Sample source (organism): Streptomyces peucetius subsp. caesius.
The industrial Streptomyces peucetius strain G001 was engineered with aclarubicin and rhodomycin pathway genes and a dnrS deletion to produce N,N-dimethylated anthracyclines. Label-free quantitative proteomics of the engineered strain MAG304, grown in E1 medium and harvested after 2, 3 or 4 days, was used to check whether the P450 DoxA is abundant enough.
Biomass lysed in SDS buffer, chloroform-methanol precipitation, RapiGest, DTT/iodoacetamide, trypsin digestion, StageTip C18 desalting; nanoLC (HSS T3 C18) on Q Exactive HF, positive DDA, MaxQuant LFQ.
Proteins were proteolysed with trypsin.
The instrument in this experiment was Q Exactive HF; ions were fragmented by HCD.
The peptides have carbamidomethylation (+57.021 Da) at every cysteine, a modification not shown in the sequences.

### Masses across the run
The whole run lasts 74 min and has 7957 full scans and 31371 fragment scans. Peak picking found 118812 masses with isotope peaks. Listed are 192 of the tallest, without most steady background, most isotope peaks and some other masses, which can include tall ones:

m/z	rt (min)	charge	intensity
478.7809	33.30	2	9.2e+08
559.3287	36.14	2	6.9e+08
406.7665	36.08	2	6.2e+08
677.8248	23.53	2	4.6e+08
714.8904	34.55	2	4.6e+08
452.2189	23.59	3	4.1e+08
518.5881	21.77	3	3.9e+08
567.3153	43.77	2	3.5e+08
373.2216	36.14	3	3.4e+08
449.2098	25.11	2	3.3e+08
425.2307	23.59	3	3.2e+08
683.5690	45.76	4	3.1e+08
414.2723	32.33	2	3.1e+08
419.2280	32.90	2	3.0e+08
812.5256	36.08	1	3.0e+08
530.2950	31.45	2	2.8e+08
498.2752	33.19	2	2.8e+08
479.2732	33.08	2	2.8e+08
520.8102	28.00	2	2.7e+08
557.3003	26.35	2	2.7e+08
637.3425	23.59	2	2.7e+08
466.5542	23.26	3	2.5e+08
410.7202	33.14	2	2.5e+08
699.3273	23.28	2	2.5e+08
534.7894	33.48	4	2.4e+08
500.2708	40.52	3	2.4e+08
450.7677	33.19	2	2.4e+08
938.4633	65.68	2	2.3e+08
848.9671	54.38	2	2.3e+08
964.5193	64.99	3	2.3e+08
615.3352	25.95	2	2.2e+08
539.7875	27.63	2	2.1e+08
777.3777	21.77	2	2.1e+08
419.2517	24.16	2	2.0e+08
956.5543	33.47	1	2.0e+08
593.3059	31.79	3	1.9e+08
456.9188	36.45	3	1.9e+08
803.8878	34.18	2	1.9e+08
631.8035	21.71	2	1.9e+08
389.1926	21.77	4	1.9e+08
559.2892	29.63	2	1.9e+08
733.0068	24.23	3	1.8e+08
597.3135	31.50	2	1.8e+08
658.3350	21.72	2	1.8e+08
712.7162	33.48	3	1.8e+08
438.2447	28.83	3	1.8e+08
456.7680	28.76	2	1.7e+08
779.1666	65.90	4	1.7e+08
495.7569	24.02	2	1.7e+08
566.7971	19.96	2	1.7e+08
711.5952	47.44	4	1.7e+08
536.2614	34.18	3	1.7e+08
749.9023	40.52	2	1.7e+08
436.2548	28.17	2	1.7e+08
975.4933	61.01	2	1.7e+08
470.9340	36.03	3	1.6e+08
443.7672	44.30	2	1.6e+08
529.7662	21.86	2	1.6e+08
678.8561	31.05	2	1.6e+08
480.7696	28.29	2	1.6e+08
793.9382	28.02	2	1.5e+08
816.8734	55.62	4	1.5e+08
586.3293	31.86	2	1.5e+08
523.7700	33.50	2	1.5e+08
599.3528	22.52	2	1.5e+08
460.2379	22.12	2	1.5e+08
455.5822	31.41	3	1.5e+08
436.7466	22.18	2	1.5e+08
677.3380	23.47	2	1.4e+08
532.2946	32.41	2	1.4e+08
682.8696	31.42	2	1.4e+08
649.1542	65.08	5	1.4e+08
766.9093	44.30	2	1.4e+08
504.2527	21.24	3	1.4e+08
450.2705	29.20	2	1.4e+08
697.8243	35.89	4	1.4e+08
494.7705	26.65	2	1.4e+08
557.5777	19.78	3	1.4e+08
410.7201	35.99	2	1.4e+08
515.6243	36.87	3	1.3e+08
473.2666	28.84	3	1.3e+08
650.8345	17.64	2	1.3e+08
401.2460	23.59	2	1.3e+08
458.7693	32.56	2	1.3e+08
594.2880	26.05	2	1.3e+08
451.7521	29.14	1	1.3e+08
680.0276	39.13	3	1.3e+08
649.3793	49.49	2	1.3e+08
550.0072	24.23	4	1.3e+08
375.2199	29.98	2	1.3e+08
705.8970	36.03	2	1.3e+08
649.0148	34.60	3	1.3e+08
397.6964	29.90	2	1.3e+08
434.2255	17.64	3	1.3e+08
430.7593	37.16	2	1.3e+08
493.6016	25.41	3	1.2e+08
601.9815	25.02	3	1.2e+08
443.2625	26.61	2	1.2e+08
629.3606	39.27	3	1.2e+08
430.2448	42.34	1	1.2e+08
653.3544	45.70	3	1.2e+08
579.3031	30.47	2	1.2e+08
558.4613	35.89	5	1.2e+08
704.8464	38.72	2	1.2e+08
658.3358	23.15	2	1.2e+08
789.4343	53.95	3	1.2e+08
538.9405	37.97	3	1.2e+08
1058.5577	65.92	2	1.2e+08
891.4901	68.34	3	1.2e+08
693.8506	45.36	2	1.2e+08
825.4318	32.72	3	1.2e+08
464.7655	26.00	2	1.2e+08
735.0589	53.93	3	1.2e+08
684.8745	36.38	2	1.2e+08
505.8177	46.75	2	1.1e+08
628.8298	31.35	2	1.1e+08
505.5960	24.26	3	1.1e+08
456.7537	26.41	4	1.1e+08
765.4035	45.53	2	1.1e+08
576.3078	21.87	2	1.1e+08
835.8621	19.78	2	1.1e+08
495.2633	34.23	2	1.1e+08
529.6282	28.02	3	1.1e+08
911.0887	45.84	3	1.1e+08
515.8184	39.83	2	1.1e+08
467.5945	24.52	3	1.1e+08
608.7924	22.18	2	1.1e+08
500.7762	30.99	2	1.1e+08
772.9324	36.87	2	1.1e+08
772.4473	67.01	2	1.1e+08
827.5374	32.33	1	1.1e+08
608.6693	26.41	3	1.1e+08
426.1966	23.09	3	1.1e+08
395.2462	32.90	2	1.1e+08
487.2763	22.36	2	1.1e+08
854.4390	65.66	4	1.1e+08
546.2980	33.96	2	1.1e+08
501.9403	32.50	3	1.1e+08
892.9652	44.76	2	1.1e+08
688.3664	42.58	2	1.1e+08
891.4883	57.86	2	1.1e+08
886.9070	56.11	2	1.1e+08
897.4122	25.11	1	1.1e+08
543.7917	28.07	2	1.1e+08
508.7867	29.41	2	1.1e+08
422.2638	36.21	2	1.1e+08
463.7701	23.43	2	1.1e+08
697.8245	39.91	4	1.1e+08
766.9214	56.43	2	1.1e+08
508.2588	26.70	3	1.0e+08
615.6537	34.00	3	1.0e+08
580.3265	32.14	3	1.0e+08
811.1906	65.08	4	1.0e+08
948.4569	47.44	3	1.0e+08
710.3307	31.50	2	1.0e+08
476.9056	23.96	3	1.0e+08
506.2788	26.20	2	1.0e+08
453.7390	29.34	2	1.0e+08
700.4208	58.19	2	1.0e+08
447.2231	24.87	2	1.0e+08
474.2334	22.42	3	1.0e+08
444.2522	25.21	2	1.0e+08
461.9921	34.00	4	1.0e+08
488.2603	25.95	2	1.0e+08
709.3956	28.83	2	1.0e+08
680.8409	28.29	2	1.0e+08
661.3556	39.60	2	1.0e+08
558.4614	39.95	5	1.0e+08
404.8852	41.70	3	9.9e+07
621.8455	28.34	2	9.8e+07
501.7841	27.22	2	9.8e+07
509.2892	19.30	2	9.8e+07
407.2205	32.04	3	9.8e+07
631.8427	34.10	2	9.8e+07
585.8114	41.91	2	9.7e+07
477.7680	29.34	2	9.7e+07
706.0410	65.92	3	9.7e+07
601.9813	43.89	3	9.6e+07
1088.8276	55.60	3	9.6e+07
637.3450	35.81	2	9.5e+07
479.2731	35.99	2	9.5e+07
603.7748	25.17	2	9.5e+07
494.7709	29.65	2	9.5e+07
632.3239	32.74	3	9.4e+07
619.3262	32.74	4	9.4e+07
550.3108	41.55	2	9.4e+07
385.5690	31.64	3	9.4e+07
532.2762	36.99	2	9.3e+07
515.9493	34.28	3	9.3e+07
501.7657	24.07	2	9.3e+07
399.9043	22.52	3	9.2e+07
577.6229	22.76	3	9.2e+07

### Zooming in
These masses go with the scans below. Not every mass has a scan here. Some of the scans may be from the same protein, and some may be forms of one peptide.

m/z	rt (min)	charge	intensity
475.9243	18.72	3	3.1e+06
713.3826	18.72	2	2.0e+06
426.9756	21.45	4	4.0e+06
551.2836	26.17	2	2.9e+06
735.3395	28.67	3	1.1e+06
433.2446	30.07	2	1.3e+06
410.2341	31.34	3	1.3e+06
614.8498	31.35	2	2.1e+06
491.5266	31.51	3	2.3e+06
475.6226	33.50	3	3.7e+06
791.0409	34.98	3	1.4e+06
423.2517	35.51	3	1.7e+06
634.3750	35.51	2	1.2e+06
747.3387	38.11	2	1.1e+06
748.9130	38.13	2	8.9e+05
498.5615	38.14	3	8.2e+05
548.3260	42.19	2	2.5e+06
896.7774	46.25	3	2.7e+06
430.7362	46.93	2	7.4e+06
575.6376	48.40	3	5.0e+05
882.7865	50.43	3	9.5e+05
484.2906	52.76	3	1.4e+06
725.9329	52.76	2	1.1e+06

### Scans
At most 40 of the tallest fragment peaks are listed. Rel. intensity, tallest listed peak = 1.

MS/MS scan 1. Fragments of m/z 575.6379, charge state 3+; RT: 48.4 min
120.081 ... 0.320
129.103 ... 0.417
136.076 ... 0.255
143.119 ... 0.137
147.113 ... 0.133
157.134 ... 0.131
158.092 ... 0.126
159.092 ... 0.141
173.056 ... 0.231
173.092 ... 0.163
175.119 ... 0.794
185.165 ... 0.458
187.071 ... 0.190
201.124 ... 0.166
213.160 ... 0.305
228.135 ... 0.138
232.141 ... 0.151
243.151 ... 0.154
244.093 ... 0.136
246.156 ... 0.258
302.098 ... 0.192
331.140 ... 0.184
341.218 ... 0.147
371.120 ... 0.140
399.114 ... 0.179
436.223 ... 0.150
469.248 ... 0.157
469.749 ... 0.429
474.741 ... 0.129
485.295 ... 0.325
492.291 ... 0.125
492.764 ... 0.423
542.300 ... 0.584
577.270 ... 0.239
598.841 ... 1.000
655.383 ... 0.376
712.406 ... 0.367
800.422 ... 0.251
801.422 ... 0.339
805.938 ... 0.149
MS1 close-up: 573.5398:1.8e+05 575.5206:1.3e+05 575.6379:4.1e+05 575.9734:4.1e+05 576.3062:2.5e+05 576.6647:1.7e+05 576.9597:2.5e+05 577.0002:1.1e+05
Best hit: N[Deamidated]GENLLVLAGEEPGRR
Posterior probability: 90%
From: histidine kinase (OGH68_26245, A0ABY6IC89)
Peak identities:
* 158.092 = y1-NH3+
* 173.056 = b2+
* 175.119 = y1+
* 185.165 = int LV-CO
* 187.071 = int GE
* 213.160 = int LV
* 228.135 = int NL
* 243.151 = y4++
* 244.093 = int EN
* 302.098 = b3+
* 341.218 = int NLL
* 399.114 = b4-NH3+
* 436.223 = y8++
* 485.295 = y4+
* 492.764 = y9++
* 542.300 = y10++
* 598.841 = y11++
* 655.383 = y12++
* 712.406 = y13++

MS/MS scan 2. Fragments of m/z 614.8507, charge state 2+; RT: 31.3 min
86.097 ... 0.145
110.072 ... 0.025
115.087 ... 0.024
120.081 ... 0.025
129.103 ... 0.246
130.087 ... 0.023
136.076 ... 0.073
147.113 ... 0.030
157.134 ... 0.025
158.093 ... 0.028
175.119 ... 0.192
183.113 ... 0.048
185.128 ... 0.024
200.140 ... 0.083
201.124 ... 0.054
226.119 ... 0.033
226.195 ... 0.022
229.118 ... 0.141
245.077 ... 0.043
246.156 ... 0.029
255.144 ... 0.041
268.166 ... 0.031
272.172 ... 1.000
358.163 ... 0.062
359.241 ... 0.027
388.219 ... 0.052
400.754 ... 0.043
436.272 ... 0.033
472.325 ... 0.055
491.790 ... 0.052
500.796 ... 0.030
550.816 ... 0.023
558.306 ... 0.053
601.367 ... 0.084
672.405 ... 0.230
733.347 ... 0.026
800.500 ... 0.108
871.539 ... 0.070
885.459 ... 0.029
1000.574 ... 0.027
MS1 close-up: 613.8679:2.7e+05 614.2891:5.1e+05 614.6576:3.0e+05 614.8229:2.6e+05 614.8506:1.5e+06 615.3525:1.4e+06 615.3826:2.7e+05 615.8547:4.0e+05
Best hit: LDEAKAELLAR
Posterior probability: 99%
From: NAD-glutamate dehydrogenase (OGH68_13615, A0ABY6I991)
Peak identities:
* 86.097 = imm(L/I)
* 157.134 = int LA-CO
* 158.093 = y1-NH3+
* 175.119 = y1+
* 185.128 = int LA
* 200.140 = int AK
* 201.124 = a2+
* 229.118 = b2+
* 245.077 = int DE
* 246.156 = y2+
* 358.163 = b3+
* 359.241 = y3+
* 400.754 = y7++
* 436.272 = y8++
* 472.325 = y4+
* 491.790 = y9-H2O++
* 500.796 = y9++
* 558.306 = y10++
* 601.367 = y5+
* 672.405 = y6+
* 800.500 = y7+
* 871.539 = y8+
* 1000.574 = y9+

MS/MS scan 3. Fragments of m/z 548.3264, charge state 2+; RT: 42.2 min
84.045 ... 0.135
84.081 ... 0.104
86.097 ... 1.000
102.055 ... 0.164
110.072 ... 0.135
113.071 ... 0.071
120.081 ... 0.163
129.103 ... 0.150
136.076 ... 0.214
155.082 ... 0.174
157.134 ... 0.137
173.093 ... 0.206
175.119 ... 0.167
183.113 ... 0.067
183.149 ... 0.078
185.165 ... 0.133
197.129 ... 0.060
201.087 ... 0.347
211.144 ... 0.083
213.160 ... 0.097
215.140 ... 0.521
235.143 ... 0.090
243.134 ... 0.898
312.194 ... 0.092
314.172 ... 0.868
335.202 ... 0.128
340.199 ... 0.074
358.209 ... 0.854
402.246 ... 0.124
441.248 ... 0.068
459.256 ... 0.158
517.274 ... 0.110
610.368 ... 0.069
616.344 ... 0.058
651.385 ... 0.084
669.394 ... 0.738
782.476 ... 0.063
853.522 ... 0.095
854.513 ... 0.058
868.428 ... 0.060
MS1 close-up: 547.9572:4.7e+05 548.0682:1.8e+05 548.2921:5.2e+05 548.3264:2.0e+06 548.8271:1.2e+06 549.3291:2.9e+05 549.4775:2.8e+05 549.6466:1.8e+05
Best hit: LEALPLTPGGK
Posterior probability: 99%
Peak identities:
* 84.045 = imm(E-H2O)
* 84.081 = imm(K-NH3)
* 86.097 = imm(L/I)
* 102.055 = imm(E)
* 129.103 = y1-H2O+
* 155.082 = int PG
* 173.093 = int EA-CO
* 183.149 = int LP-CO
* 201.087 = int EA
* 211.144 = int LP
* 215.140 = a2+
* 243.134 = b2+
* 312.194 = int PLT
* 314.172 = b3+
* 335.202 = y7++
* 340.199 = y4-H2O+
* 358.209 = y4+
* 441.248 = y5-H2O+
* 459.256 = y5+
* 651.385 = y7-H2O+
* 669.394 = y7+
* 782.476 = y8+
* 853.522 = y9+

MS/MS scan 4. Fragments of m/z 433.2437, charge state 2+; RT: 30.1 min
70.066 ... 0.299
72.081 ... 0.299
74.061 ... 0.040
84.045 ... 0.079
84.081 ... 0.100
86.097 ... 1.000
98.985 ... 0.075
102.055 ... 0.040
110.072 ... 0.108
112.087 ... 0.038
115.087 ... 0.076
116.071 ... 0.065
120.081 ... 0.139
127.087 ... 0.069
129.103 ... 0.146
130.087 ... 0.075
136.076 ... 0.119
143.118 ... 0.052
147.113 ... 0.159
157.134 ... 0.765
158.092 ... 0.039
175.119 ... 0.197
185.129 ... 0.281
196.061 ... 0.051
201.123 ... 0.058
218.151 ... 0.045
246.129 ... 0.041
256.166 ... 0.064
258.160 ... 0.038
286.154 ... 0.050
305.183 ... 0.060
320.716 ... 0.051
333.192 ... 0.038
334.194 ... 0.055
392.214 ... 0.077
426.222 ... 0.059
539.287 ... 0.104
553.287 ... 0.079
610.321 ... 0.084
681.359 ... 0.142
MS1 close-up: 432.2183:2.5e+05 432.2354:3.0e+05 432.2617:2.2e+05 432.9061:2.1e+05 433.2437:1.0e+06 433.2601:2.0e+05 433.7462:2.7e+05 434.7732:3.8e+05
Best hit: ALAAFSSAK
Posterior probability: 99%
From: histidine kinase (OGH68_26245, A0ABY6IC89)
Peak identities:
* 84.081 = imm(K-NH3)
* 86.097 = imm(L/I)
* 120.081 = imm(F)
* 129.103 = y1-H2O+
* 130.087 = y1-NH3+
* 147.113 = y1+
* 157.134 = a2+
* 185.129 = b2+
* 201.123 = y2-NH3+
* 218.151 = y2+
* 256.166 = b3+
* 305.183 = y3+
* 392.214 = y4+
* 539.287 = y5+
* 610.321 = y6+
* 681.359 = y7+

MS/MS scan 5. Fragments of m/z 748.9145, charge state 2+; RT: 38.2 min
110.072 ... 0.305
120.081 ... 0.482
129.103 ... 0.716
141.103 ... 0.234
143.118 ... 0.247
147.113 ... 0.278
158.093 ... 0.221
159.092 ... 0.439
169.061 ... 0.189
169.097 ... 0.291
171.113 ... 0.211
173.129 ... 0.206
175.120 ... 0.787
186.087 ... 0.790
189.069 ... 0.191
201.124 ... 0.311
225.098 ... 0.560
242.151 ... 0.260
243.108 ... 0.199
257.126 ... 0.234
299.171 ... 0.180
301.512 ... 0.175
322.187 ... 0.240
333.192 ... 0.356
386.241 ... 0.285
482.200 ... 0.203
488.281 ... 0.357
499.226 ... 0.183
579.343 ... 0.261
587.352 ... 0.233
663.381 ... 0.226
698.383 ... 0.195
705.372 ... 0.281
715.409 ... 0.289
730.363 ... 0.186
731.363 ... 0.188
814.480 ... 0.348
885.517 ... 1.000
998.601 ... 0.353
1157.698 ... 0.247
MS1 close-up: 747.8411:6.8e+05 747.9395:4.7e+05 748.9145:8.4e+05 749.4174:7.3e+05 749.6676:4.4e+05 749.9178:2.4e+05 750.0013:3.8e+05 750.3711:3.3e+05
Best hit: ANANQIAVQVNNLK
Posterior probability: 99%
From: histidine kinase (OGH68_26245, A0ABY6IC89)
Peak identities:
* 129.103 = y1-H2O+
* 147.113 = y1+
* 158.093 = a2+
* 169.061 = b2-NH3+
* 186.087 = b2+
* 257.126 = b3+
* 299.171 = int AVQ
* 482.200 = b5-NH3+
* 488.281 = y4+
* 499.226 = b5+
* 587.352 = y5+
* 698.383 = y6-NH3+
* 715.409 = y6+
* 814.480 = y7+
* 885.517 = y8+
* 998.601 = y9+

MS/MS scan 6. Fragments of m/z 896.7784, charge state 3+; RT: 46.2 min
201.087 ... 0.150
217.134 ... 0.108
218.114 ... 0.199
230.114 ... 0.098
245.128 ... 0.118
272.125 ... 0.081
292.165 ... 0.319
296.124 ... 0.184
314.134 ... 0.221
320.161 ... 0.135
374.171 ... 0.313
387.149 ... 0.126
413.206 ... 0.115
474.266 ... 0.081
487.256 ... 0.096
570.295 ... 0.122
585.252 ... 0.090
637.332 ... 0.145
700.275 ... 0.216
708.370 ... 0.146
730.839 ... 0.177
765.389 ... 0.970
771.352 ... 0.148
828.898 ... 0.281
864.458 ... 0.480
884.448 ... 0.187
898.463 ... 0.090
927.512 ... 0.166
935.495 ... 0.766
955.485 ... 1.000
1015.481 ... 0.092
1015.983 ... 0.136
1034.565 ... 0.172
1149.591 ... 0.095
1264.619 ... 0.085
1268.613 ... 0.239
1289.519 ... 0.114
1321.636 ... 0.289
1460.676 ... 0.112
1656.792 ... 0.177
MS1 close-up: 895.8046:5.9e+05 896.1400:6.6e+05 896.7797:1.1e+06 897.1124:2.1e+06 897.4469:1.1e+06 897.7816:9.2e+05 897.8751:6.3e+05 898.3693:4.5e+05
Best hit: IEQERDLAPSEVGDDVAVGAYVAER
Posterior probability: 99%
Peak identities:
* 201.087 = int AE
* 272.125 = int VGD
* 296.124 = int PSE-H2O
* 314.134 = int PSE
* 320.161 = b5-NH3++
* 387.149 = int EQE
* 413.206 = int PSEV
* 474.266 = y4+
* 585.252 = int PSEVGD
* 637.332 = y5+
* 708.370 = y6+
* 765.389 = y7+
* 864.458 = y8+
* 884.448 = b7+
* 935.495 = y9+
* 955.485 = b8+
* 1034.565 = y10+
* 1149.591 = y11+
* 1264.619 = y12+
* 1268.613 = b11+
* 1321.636 = y13+

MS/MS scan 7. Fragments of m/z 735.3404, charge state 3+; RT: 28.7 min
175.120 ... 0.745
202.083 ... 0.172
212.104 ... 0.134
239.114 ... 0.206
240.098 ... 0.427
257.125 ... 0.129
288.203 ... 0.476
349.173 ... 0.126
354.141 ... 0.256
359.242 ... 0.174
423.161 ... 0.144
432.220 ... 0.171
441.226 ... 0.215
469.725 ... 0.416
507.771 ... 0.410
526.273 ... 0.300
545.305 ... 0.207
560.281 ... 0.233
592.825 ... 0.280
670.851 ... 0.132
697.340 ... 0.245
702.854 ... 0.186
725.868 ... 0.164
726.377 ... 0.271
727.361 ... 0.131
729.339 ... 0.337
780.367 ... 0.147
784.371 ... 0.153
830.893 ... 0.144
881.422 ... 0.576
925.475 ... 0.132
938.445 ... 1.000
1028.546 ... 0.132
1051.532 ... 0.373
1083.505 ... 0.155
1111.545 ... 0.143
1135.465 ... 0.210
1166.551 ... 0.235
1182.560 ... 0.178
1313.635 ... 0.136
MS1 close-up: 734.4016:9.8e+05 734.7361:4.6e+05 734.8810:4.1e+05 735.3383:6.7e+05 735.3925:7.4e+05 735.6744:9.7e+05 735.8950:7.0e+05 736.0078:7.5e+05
Best hit: QQNSSTTGSFDLGPSHQQER
Posterior probability: 99%
From: histidine kinase (OGH68_26245, A0ABY6IC89)
Peak identities:
* 175.120 = y1+
* 202.083 = int NS
* 239.114 = b2-H2O+
* 240.098 = b2-NH3+
* 257.125 = b2+
* 349.173 = y5++
* 354.141 = b3-NH3+
* 432.220 = y3+
* 469.725 = y8++
* 526.273 = y9++
* 560.281 = y4+
* 697.340 = y5+
* 729.339 = y13++
* 784.371 = y6+
* 881.422 = y7+
* 938.445 = y8+
* 1051.532 = y9+
* 1135.465 = b11-H2O+
* 1166.551 = y10+
* 1313.635 = y11+

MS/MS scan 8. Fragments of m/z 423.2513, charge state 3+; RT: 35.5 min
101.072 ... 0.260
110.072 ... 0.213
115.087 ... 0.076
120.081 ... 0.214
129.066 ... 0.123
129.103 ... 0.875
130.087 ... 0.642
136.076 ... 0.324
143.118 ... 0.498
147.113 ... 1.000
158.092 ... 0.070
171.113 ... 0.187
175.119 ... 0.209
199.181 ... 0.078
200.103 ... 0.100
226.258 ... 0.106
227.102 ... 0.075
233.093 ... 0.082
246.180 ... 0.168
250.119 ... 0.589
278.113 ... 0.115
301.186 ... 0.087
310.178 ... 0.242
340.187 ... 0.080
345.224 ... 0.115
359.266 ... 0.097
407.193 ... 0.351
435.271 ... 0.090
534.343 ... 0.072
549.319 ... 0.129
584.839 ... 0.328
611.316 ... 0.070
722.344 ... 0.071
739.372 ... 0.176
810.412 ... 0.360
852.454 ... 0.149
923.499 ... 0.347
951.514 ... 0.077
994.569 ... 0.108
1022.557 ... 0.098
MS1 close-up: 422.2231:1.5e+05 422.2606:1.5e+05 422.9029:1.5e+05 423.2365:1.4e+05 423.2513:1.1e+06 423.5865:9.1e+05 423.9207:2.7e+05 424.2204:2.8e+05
Best hit: VAQDRLPELVK
Posterior probability: 99%
From: histidine kinase (OGH68_26245, A0ABY6IC89)
Peak identities:
* 101.072 = imm(Q)
* 129.103 = y1-H2O+
* 130.087 = y1-NH3+
* 143.118 = a2+
* 147.113 = y1+
* 171.113 = b2+
* 246.180 = y2+
* 340.187 = int LPE
* 359.266 = y3+
* 549.319 = y9++
* 584.839 = y10++
* 994.569 = a9+
* 1022.557 = b9+

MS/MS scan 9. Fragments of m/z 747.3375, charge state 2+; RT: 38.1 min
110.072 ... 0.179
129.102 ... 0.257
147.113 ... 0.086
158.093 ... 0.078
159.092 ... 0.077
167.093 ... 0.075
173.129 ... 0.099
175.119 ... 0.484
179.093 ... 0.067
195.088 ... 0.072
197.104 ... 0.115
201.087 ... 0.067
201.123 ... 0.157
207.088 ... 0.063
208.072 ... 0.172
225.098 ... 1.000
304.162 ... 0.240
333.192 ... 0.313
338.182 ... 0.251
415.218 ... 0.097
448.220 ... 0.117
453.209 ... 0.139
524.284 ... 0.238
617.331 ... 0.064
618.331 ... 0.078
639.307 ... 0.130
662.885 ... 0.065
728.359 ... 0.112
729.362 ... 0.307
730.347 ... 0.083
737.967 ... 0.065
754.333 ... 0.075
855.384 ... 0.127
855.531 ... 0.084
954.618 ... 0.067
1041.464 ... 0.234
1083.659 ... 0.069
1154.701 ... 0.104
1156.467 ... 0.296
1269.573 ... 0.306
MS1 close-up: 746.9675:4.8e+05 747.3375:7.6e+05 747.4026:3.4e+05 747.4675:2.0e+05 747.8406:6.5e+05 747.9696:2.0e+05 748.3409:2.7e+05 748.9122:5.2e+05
Best hit: SHLDWTDDYSVR
Posterior probability: 99%
From: histidine kinase (OGH68_26245, A0ABY6IC89)
Peak identities:
* 110.072 = imm(H)
* 158.093 = y1-NH3+
* 159.092 = imm(W)
* 175.119 = y1+
* 197.104 = a2+
* 207.088 = b2-H2O+
* 225.098 = b2+
* 338.182 = b3+
* 453.209 = b4+
* 524.284 = y4+
* 639.307 = y5+
* 754.333 = y6+
* 855.384 = y7+
* 1041.464 = y8+
* 1269.573 = y10+

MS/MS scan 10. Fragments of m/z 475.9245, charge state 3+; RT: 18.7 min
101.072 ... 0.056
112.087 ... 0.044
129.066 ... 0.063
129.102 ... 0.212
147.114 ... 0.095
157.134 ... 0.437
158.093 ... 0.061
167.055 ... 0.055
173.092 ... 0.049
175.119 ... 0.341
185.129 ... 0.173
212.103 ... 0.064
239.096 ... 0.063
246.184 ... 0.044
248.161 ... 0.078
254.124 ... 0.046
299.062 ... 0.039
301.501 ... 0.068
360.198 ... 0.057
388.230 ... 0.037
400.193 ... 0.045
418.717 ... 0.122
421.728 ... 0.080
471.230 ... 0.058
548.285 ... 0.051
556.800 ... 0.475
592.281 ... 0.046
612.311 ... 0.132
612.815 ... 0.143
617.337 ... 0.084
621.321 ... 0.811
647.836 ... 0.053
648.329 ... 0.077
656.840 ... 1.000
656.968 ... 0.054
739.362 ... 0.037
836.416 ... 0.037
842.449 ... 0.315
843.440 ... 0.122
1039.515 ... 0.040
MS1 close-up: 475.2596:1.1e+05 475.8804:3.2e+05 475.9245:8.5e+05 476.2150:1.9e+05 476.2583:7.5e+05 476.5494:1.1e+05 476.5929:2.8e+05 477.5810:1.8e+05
Best hit: LAENRPQGTANVR
Posterior probability: 99%
From: NAD-glutamate dehydrogenase (OGH68_13615, A0ABY6I991)
Peak identities:
* 101.072 = imm(Q)
* 112.087 = imm(R-NH3)
* 157.134 = a2+
* 158.093 = y1-NH3+
* 173.092 = int TA
* 175.119 = y1+
* 185.129 = b2+
* 388.230 = y3+
* 400.193 = int ENR
* 421.728 = y8++
* 471.230 = int AENR
* 548.285 = y10-NH3++
* 556.800 = y10++
* 612.311 = y11-H2O++
* 612.815 = y11-H2O++ isotope
* 617.337 = y6+
* 621.321 = y11++
* 647.836 = y12-H2O++
* 648.329 = y12-NH3++
* 656.840 = y12++
* 842.449 = y8+

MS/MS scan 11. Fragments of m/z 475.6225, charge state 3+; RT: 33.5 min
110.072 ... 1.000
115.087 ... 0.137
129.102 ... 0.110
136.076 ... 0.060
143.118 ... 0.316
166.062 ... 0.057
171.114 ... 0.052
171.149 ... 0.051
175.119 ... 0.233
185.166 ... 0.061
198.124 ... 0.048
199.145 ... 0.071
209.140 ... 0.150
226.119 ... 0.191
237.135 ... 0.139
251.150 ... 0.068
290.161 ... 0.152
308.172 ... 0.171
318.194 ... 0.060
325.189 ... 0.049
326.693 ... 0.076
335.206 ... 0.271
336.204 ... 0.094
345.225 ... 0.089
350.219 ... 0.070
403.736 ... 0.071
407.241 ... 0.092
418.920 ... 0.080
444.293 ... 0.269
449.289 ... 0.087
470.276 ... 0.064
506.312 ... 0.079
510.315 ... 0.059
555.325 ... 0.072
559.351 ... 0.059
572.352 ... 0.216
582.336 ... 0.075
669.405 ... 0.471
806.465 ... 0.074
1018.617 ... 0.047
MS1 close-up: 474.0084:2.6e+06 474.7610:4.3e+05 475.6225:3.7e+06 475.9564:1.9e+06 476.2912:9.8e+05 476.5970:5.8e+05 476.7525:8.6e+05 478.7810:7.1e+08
Best hit: GIHVVIHPQVVAR
Posterior probability: 99%
From: NAD-glutamate dehydrogenase (OGH68_13615, A0ABY6I991)
Peak identities:
* 110.072 = imm(H)
* 143.118 = a2+
* 171.114 = b2+
* 171.149 = int VV-CO
* 175.119 = y1+
* 198.124 = int PQ-CO
* 199.145 = int VV
* 209.140 = int HV-CO
* 226.119 = int PQ
* 237.135 = int HV
* 251.150 = int IH
* 290.161 = b3-H2O+
* 308.172 = b3+
* 325.189 = int PQV
* 326.693 = y6-NH3++
* 335.206 = y6++
* 336.204 = int HVV
* 345.225 = y3+
* 350.219 = int IHV
* 403.736 = y7++
* 407.241 = b4+
* 418.920 = y11+++
* 444.293 = y4+
* 449.289 = int IHVV
* 506.312 = b5+
* 555.325 = y5-NH3+
* 559.351 = y10++
* 572.352 = y5+
* 669.405 = y6+
* 806.465 = y7+
* 1018.617 = y9+

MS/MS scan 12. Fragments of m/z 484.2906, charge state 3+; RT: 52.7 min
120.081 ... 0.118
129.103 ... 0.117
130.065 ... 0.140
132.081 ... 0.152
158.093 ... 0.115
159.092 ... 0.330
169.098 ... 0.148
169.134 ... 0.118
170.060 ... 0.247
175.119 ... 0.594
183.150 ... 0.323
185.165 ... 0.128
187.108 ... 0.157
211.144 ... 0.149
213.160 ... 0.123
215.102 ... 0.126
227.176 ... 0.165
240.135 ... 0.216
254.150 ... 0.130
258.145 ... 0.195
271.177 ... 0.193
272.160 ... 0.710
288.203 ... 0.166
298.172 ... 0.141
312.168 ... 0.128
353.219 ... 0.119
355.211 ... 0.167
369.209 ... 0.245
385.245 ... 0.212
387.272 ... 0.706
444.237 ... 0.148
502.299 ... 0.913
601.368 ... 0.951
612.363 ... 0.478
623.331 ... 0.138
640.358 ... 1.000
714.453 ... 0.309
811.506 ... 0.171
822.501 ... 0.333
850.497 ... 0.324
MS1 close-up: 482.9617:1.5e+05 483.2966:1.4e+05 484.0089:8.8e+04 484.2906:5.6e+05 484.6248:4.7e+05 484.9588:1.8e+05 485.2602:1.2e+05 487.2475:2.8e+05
Best hit: WTRPVPLVDVLR
Posterior probability: 99%
From: histidine kinase (OGH68_26245, A0ABY6IC89)
Peak identities:
* 158.093 = y1-NH3+
* 159.092 = imm(W)
* 175.119 = y1+
* 183.150 = int PL-CO
* 185.165 = int LV-CO
* 187.108 = int VD-CO
* 211.144 = int PL
* 213.160 = int LV
* 215.102 = int VD
* 271.177 = y2-NH3+
* 288.203 = y2+
* 312.168 = b5-NH3++
* 355.211 = int TRP
* 369.209 = b6++
* 387.272 = y3+
* 444.237 = b3+
* 502.299 = y4+
* 601.368 = y5+
* 612.363 = a5+
* 623.331 = b5-NH3+
* 640.358 = b5+
* 714.453 = y6+
* 811.506 = y7+
* 822.501 = a7+
* 850.497 = b7+

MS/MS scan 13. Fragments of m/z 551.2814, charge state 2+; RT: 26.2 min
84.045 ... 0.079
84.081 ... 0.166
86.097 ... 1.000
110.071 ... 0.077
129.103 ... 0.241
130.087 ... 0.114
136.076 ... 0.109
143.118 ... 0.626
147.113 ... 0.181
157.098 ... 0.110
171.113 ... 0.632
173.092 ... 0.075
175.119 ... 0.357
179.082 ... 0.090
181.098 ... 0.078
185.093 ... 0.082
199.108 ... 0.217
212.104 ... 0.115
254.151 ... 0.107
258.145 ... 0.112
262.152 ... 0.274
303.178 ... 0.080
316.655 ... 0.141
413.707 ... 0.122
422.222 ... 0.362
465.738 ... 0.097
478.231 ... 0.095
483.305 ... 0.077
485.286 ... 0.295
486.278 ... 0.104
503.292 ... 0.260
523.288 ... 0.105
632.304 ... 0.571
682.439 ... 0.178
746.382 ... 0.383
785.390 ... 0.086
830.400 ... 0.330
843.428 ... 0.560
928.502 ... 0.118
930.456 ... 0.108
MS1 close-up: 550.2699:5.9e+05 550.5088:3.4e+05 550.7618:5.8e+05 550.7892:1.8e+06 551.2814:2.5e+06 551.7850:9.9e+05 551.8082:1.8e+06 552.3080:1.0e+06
Best hit: ASLPTPSADSR
Posterior probability: 40%
Peak identities:
* 86.097 = imm(L/I)
* 175.119 = y1+
* 254.151 = b3-H2O+
* 262.152 = y2+
* 316.655 = y6++
* 632.304 = y6+
* 830.400 = y8+

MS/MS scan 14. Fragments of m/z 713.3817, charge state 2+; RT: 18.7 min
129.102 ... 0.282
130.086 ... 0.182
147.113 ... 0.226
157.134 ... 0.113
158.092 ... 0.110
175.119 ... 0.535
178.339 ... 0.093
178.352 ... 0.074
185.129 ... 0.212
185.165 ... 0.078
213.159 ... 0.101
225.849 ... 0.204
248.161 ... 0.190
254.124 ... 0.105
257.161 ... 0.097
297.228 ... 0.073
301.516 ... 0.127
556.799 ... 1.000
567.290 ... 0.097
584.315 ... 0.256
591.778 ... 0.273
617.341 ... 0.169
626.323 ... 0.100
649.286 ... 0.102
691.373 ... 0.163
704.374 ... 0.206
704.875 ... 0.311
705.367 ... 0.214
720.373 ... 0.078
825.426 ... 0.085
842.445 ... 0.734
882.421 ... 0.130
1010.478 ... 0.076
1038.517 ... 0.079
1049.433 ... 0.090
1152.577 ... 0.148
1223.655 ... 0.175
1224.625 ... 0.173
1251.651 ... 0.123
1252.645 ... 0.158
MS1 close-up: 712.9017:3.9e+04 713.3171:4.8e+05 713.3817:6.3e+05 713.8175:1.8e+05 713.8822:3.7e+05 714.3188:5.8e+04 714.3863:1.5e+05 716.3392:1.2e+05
The same neutral mass as scan 10, in a different charge state and at about the same time. The peaks in common include that scan's b2+, y1+, y6+, y8+ and y10++.
Best hit: LAENRPQGTANVR
Posterior probability: 99%
From: NAD-glutamate dehydrogenase (OGH68_13615, A0ABY6I991)
Peak identities:
* 157.134 = a2+
* 158.092 = y1-NH3+
* 175.119 = y1+
* 185.129 = b2+
* 257.161 = y2-NH3+
* 556.799 = y10++
* 567.290 = b5-NH3+
* 584.315 = b5+
* 617.341 = y6+
* 626.323 = b12++
* 704.374 = precursor-H2O++
* 704.875 = precursor-NH3++
* 825.426 = y8-NH3+
* 842.445 = y8+
* 1038.517 = b10+
* 1152.577 = b11+
* 1223.655 = a12+
* 1224.625 = y11-NH3+
* 1251.651 = b12+
* 1252.645 = b12+ isotope

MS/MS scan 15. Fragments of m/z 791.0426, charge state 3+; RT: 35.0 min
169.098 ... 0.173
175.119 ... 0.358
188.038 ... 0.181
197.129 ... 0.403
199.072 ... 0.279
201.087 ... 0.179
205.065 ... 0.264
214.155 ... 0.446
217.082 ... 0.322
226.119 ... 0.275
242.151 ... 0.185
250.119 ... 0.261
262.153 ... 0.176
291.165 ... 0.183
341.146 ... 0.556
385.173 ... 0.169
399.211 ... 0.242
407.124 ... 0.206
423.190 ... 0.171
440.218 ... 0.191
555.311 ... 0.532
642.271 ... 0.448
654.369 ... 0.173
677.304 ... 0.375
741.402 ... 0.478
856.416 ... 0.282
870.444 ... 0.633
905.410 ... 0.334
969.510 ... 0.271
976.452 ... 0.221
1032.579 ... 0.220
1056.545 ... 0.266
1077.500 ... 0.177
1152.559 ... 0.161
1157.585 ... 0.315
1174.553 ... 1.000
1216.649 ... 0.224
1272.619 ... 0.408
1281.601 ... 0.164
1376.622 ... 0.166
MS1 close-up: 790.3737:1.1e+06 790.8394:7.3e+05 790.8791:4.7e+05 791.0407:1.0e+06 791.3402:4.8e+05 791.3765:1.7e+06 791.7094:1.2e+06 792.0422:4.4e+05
Best hit: QLSESDPQDVDTSVESVGVHSR
Posterior probability: 99%
From: histidine kinase (OGH68_26245, A0ABY6IC89)
Peak identities:
* 175.119 = y1+
* 199.072 = int SE-H2O
* 214.155 = a2+
* 217.082 = int SE
* 226.119 = int PQ
* 242.151 = b2+
* 262.153 = y2+
* 341.146 = int DPQ
* 399.211 = y3+
* 440.218 = b4-H2O+
* 642.271 = b6-H2O+
* 654.369 = y6+
* 741.402 = y7+
* 856.416 = y16++
* 870.444 = y8+
* 905.410 = y17-NH3++
* 969.510 = y9+
* 1056.545 = y10+
* 1157.585 = y11+
* 1272.619 = y12+

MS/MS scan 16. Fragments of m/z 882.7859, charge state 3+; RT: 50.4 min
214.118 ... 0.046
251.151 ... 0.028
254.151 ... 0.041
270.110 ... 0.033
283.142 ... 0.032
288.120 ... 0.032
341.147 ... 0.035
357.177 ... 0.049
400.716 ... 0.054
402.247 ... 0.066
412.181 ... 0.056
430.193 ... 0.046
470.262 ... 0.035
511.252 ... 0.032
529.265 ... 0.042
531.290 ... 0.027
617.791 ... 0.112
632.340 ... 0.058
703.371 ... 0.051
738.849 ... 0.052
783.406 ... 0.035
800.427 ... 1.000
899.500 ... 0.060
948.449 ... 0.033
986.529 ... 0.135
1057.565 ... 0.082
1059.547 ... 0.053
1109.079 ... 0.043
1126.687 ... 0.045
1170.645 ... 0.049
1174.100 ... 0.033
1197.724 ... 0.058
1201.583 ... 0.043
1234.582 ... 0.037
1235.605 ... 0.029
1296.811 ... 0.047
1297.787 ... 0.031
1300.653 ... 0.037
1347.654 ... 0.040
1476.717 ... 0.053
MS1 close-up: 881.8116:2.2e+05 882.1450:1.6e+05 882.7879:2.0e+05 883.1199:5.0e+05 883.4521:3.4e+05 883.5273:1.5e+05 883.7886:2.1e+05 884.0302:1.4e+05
Best hit: AAASEVEQYERIELASVPATEVAGR
Posterior probability: 99%
From: histidine kinase (OGH68_26245, A0ABY6IC89)
Peak identities:
* 214.118 = b3+
* 270.110 = int ASE-H2O
* 283.142 = b4-H2O+
* 288.120 = int ASE
* 357.177 = int VEQ
* 400.716 = y8++
* 402.247 = y4+
* 412.181 = b5-H2O+
* 430.193 = b5+
* 511.252 = b6-H2O+
* 529.265 = b6+
* 531.290 = y5+
* 617.791 = b11++
* 632.340 = y6+
* 703.371 = y7+
* 738.849 = b13++
* 783.406 = y8-NH3+
* 800.427 = y8+
* 899.500 = y9+
* 986.529 = y10+
* 1057.565 = y11+
* 1059.547 = y19++
* 1109.079 = y20++
* 1170.645 = y12+
* 1234.582 = b11+
* 1347.654 = b12+
* 1476.717 = b13+

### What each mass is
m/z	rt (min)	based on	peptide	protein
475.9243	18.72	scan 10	LAENRPQGTANVR	NAD-glutamate dehydrogenase (A0ABY6I991)
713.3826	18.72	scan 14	LAENRPQGTANVR	NAD-glutamate dehydrogenase (A0ABY6I991)
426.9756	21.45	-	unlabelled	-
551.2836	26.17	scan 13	ASLPTPSADSR (only a guess)	-
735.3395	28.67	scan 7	QQNSSTTGSFDLGPSHQQER	histidine kinase (A0ABY6IC89)
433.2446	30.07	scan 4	ALAAFSSAK	histidine kinase (A0ABY6IC89)
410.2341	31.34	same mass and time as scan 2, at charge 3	LDEAKAELLAR	NAD-glutamate dehydrogenase (A0ABY6I991)
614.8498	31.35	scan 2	LDEAKAELLAR	NAD-glutamate dehydrogenase (A0ABY6I991)
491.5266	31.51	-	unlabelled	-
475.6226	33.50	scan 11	GIHVVIHPQVVAR	NAD-glutamate dehydrogenase (A0ABY6I991)
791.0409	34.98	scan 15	QLSESDPQDVDTSVESVGVHSR	histidine kinase (A0ABY6IC89)
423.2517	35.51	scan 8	VAQDRLPELVK	histidine kinase (A0ABY6IC89)
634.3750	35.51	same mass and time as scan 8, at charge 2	VAQDRLPELVK	histidine kinase (A0ABY6IC89)
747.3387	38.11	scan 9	SHLDWTDDYSVR	histidine kinase (A0ABY6IC89)
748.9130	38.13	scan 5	ANANQIAVQVNNLK	histidine kinase (A0ABY6IC89)
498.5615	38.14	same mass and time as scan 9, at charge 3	SHLDWTDDYSVR	histidine kinase (A0ABY6IC89)
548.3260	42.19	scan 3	LEALPLTPGGK	-
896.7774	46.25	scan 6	IEQERDLAPSEVGDDVAVGAYVAER	-
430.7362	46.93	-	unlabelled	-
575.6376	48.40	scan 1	N[Deamidated]GENLLVLAGEEPGRR	histidine kinase (A0ABY6IC89)
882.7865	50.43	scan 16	AAASEVEQYERIELASVPATEVAGR	histidine kinase (A0ABY6IC89)
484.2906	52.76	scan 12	WTRPVPLVDVLR	histidine kinase (A0ABY6IC89)
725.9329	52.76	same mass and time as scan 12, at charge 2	WTRPVPLVDVLR	histidine kinase (A0ABY6IC89)

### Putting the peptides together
- Scans 1, 4, 5, 7, 8, 9, 12, 15 and 16: 9 peptides of histidine kinase (OGH68_26245, A0ABY6IC89). These scans cover residues 203-216, 265-273, 369-380, 449-481, 563-615 and 1224-1243 of its 1243 residues.
- Scans 2, 10, 11 and 14: 3 peptides of NAD-glutamate dehydrogenase (OGH68_13615, A0ABY6I991). These scans cover residues 5-15, 78-90 and 132-144 of its 1644 residues.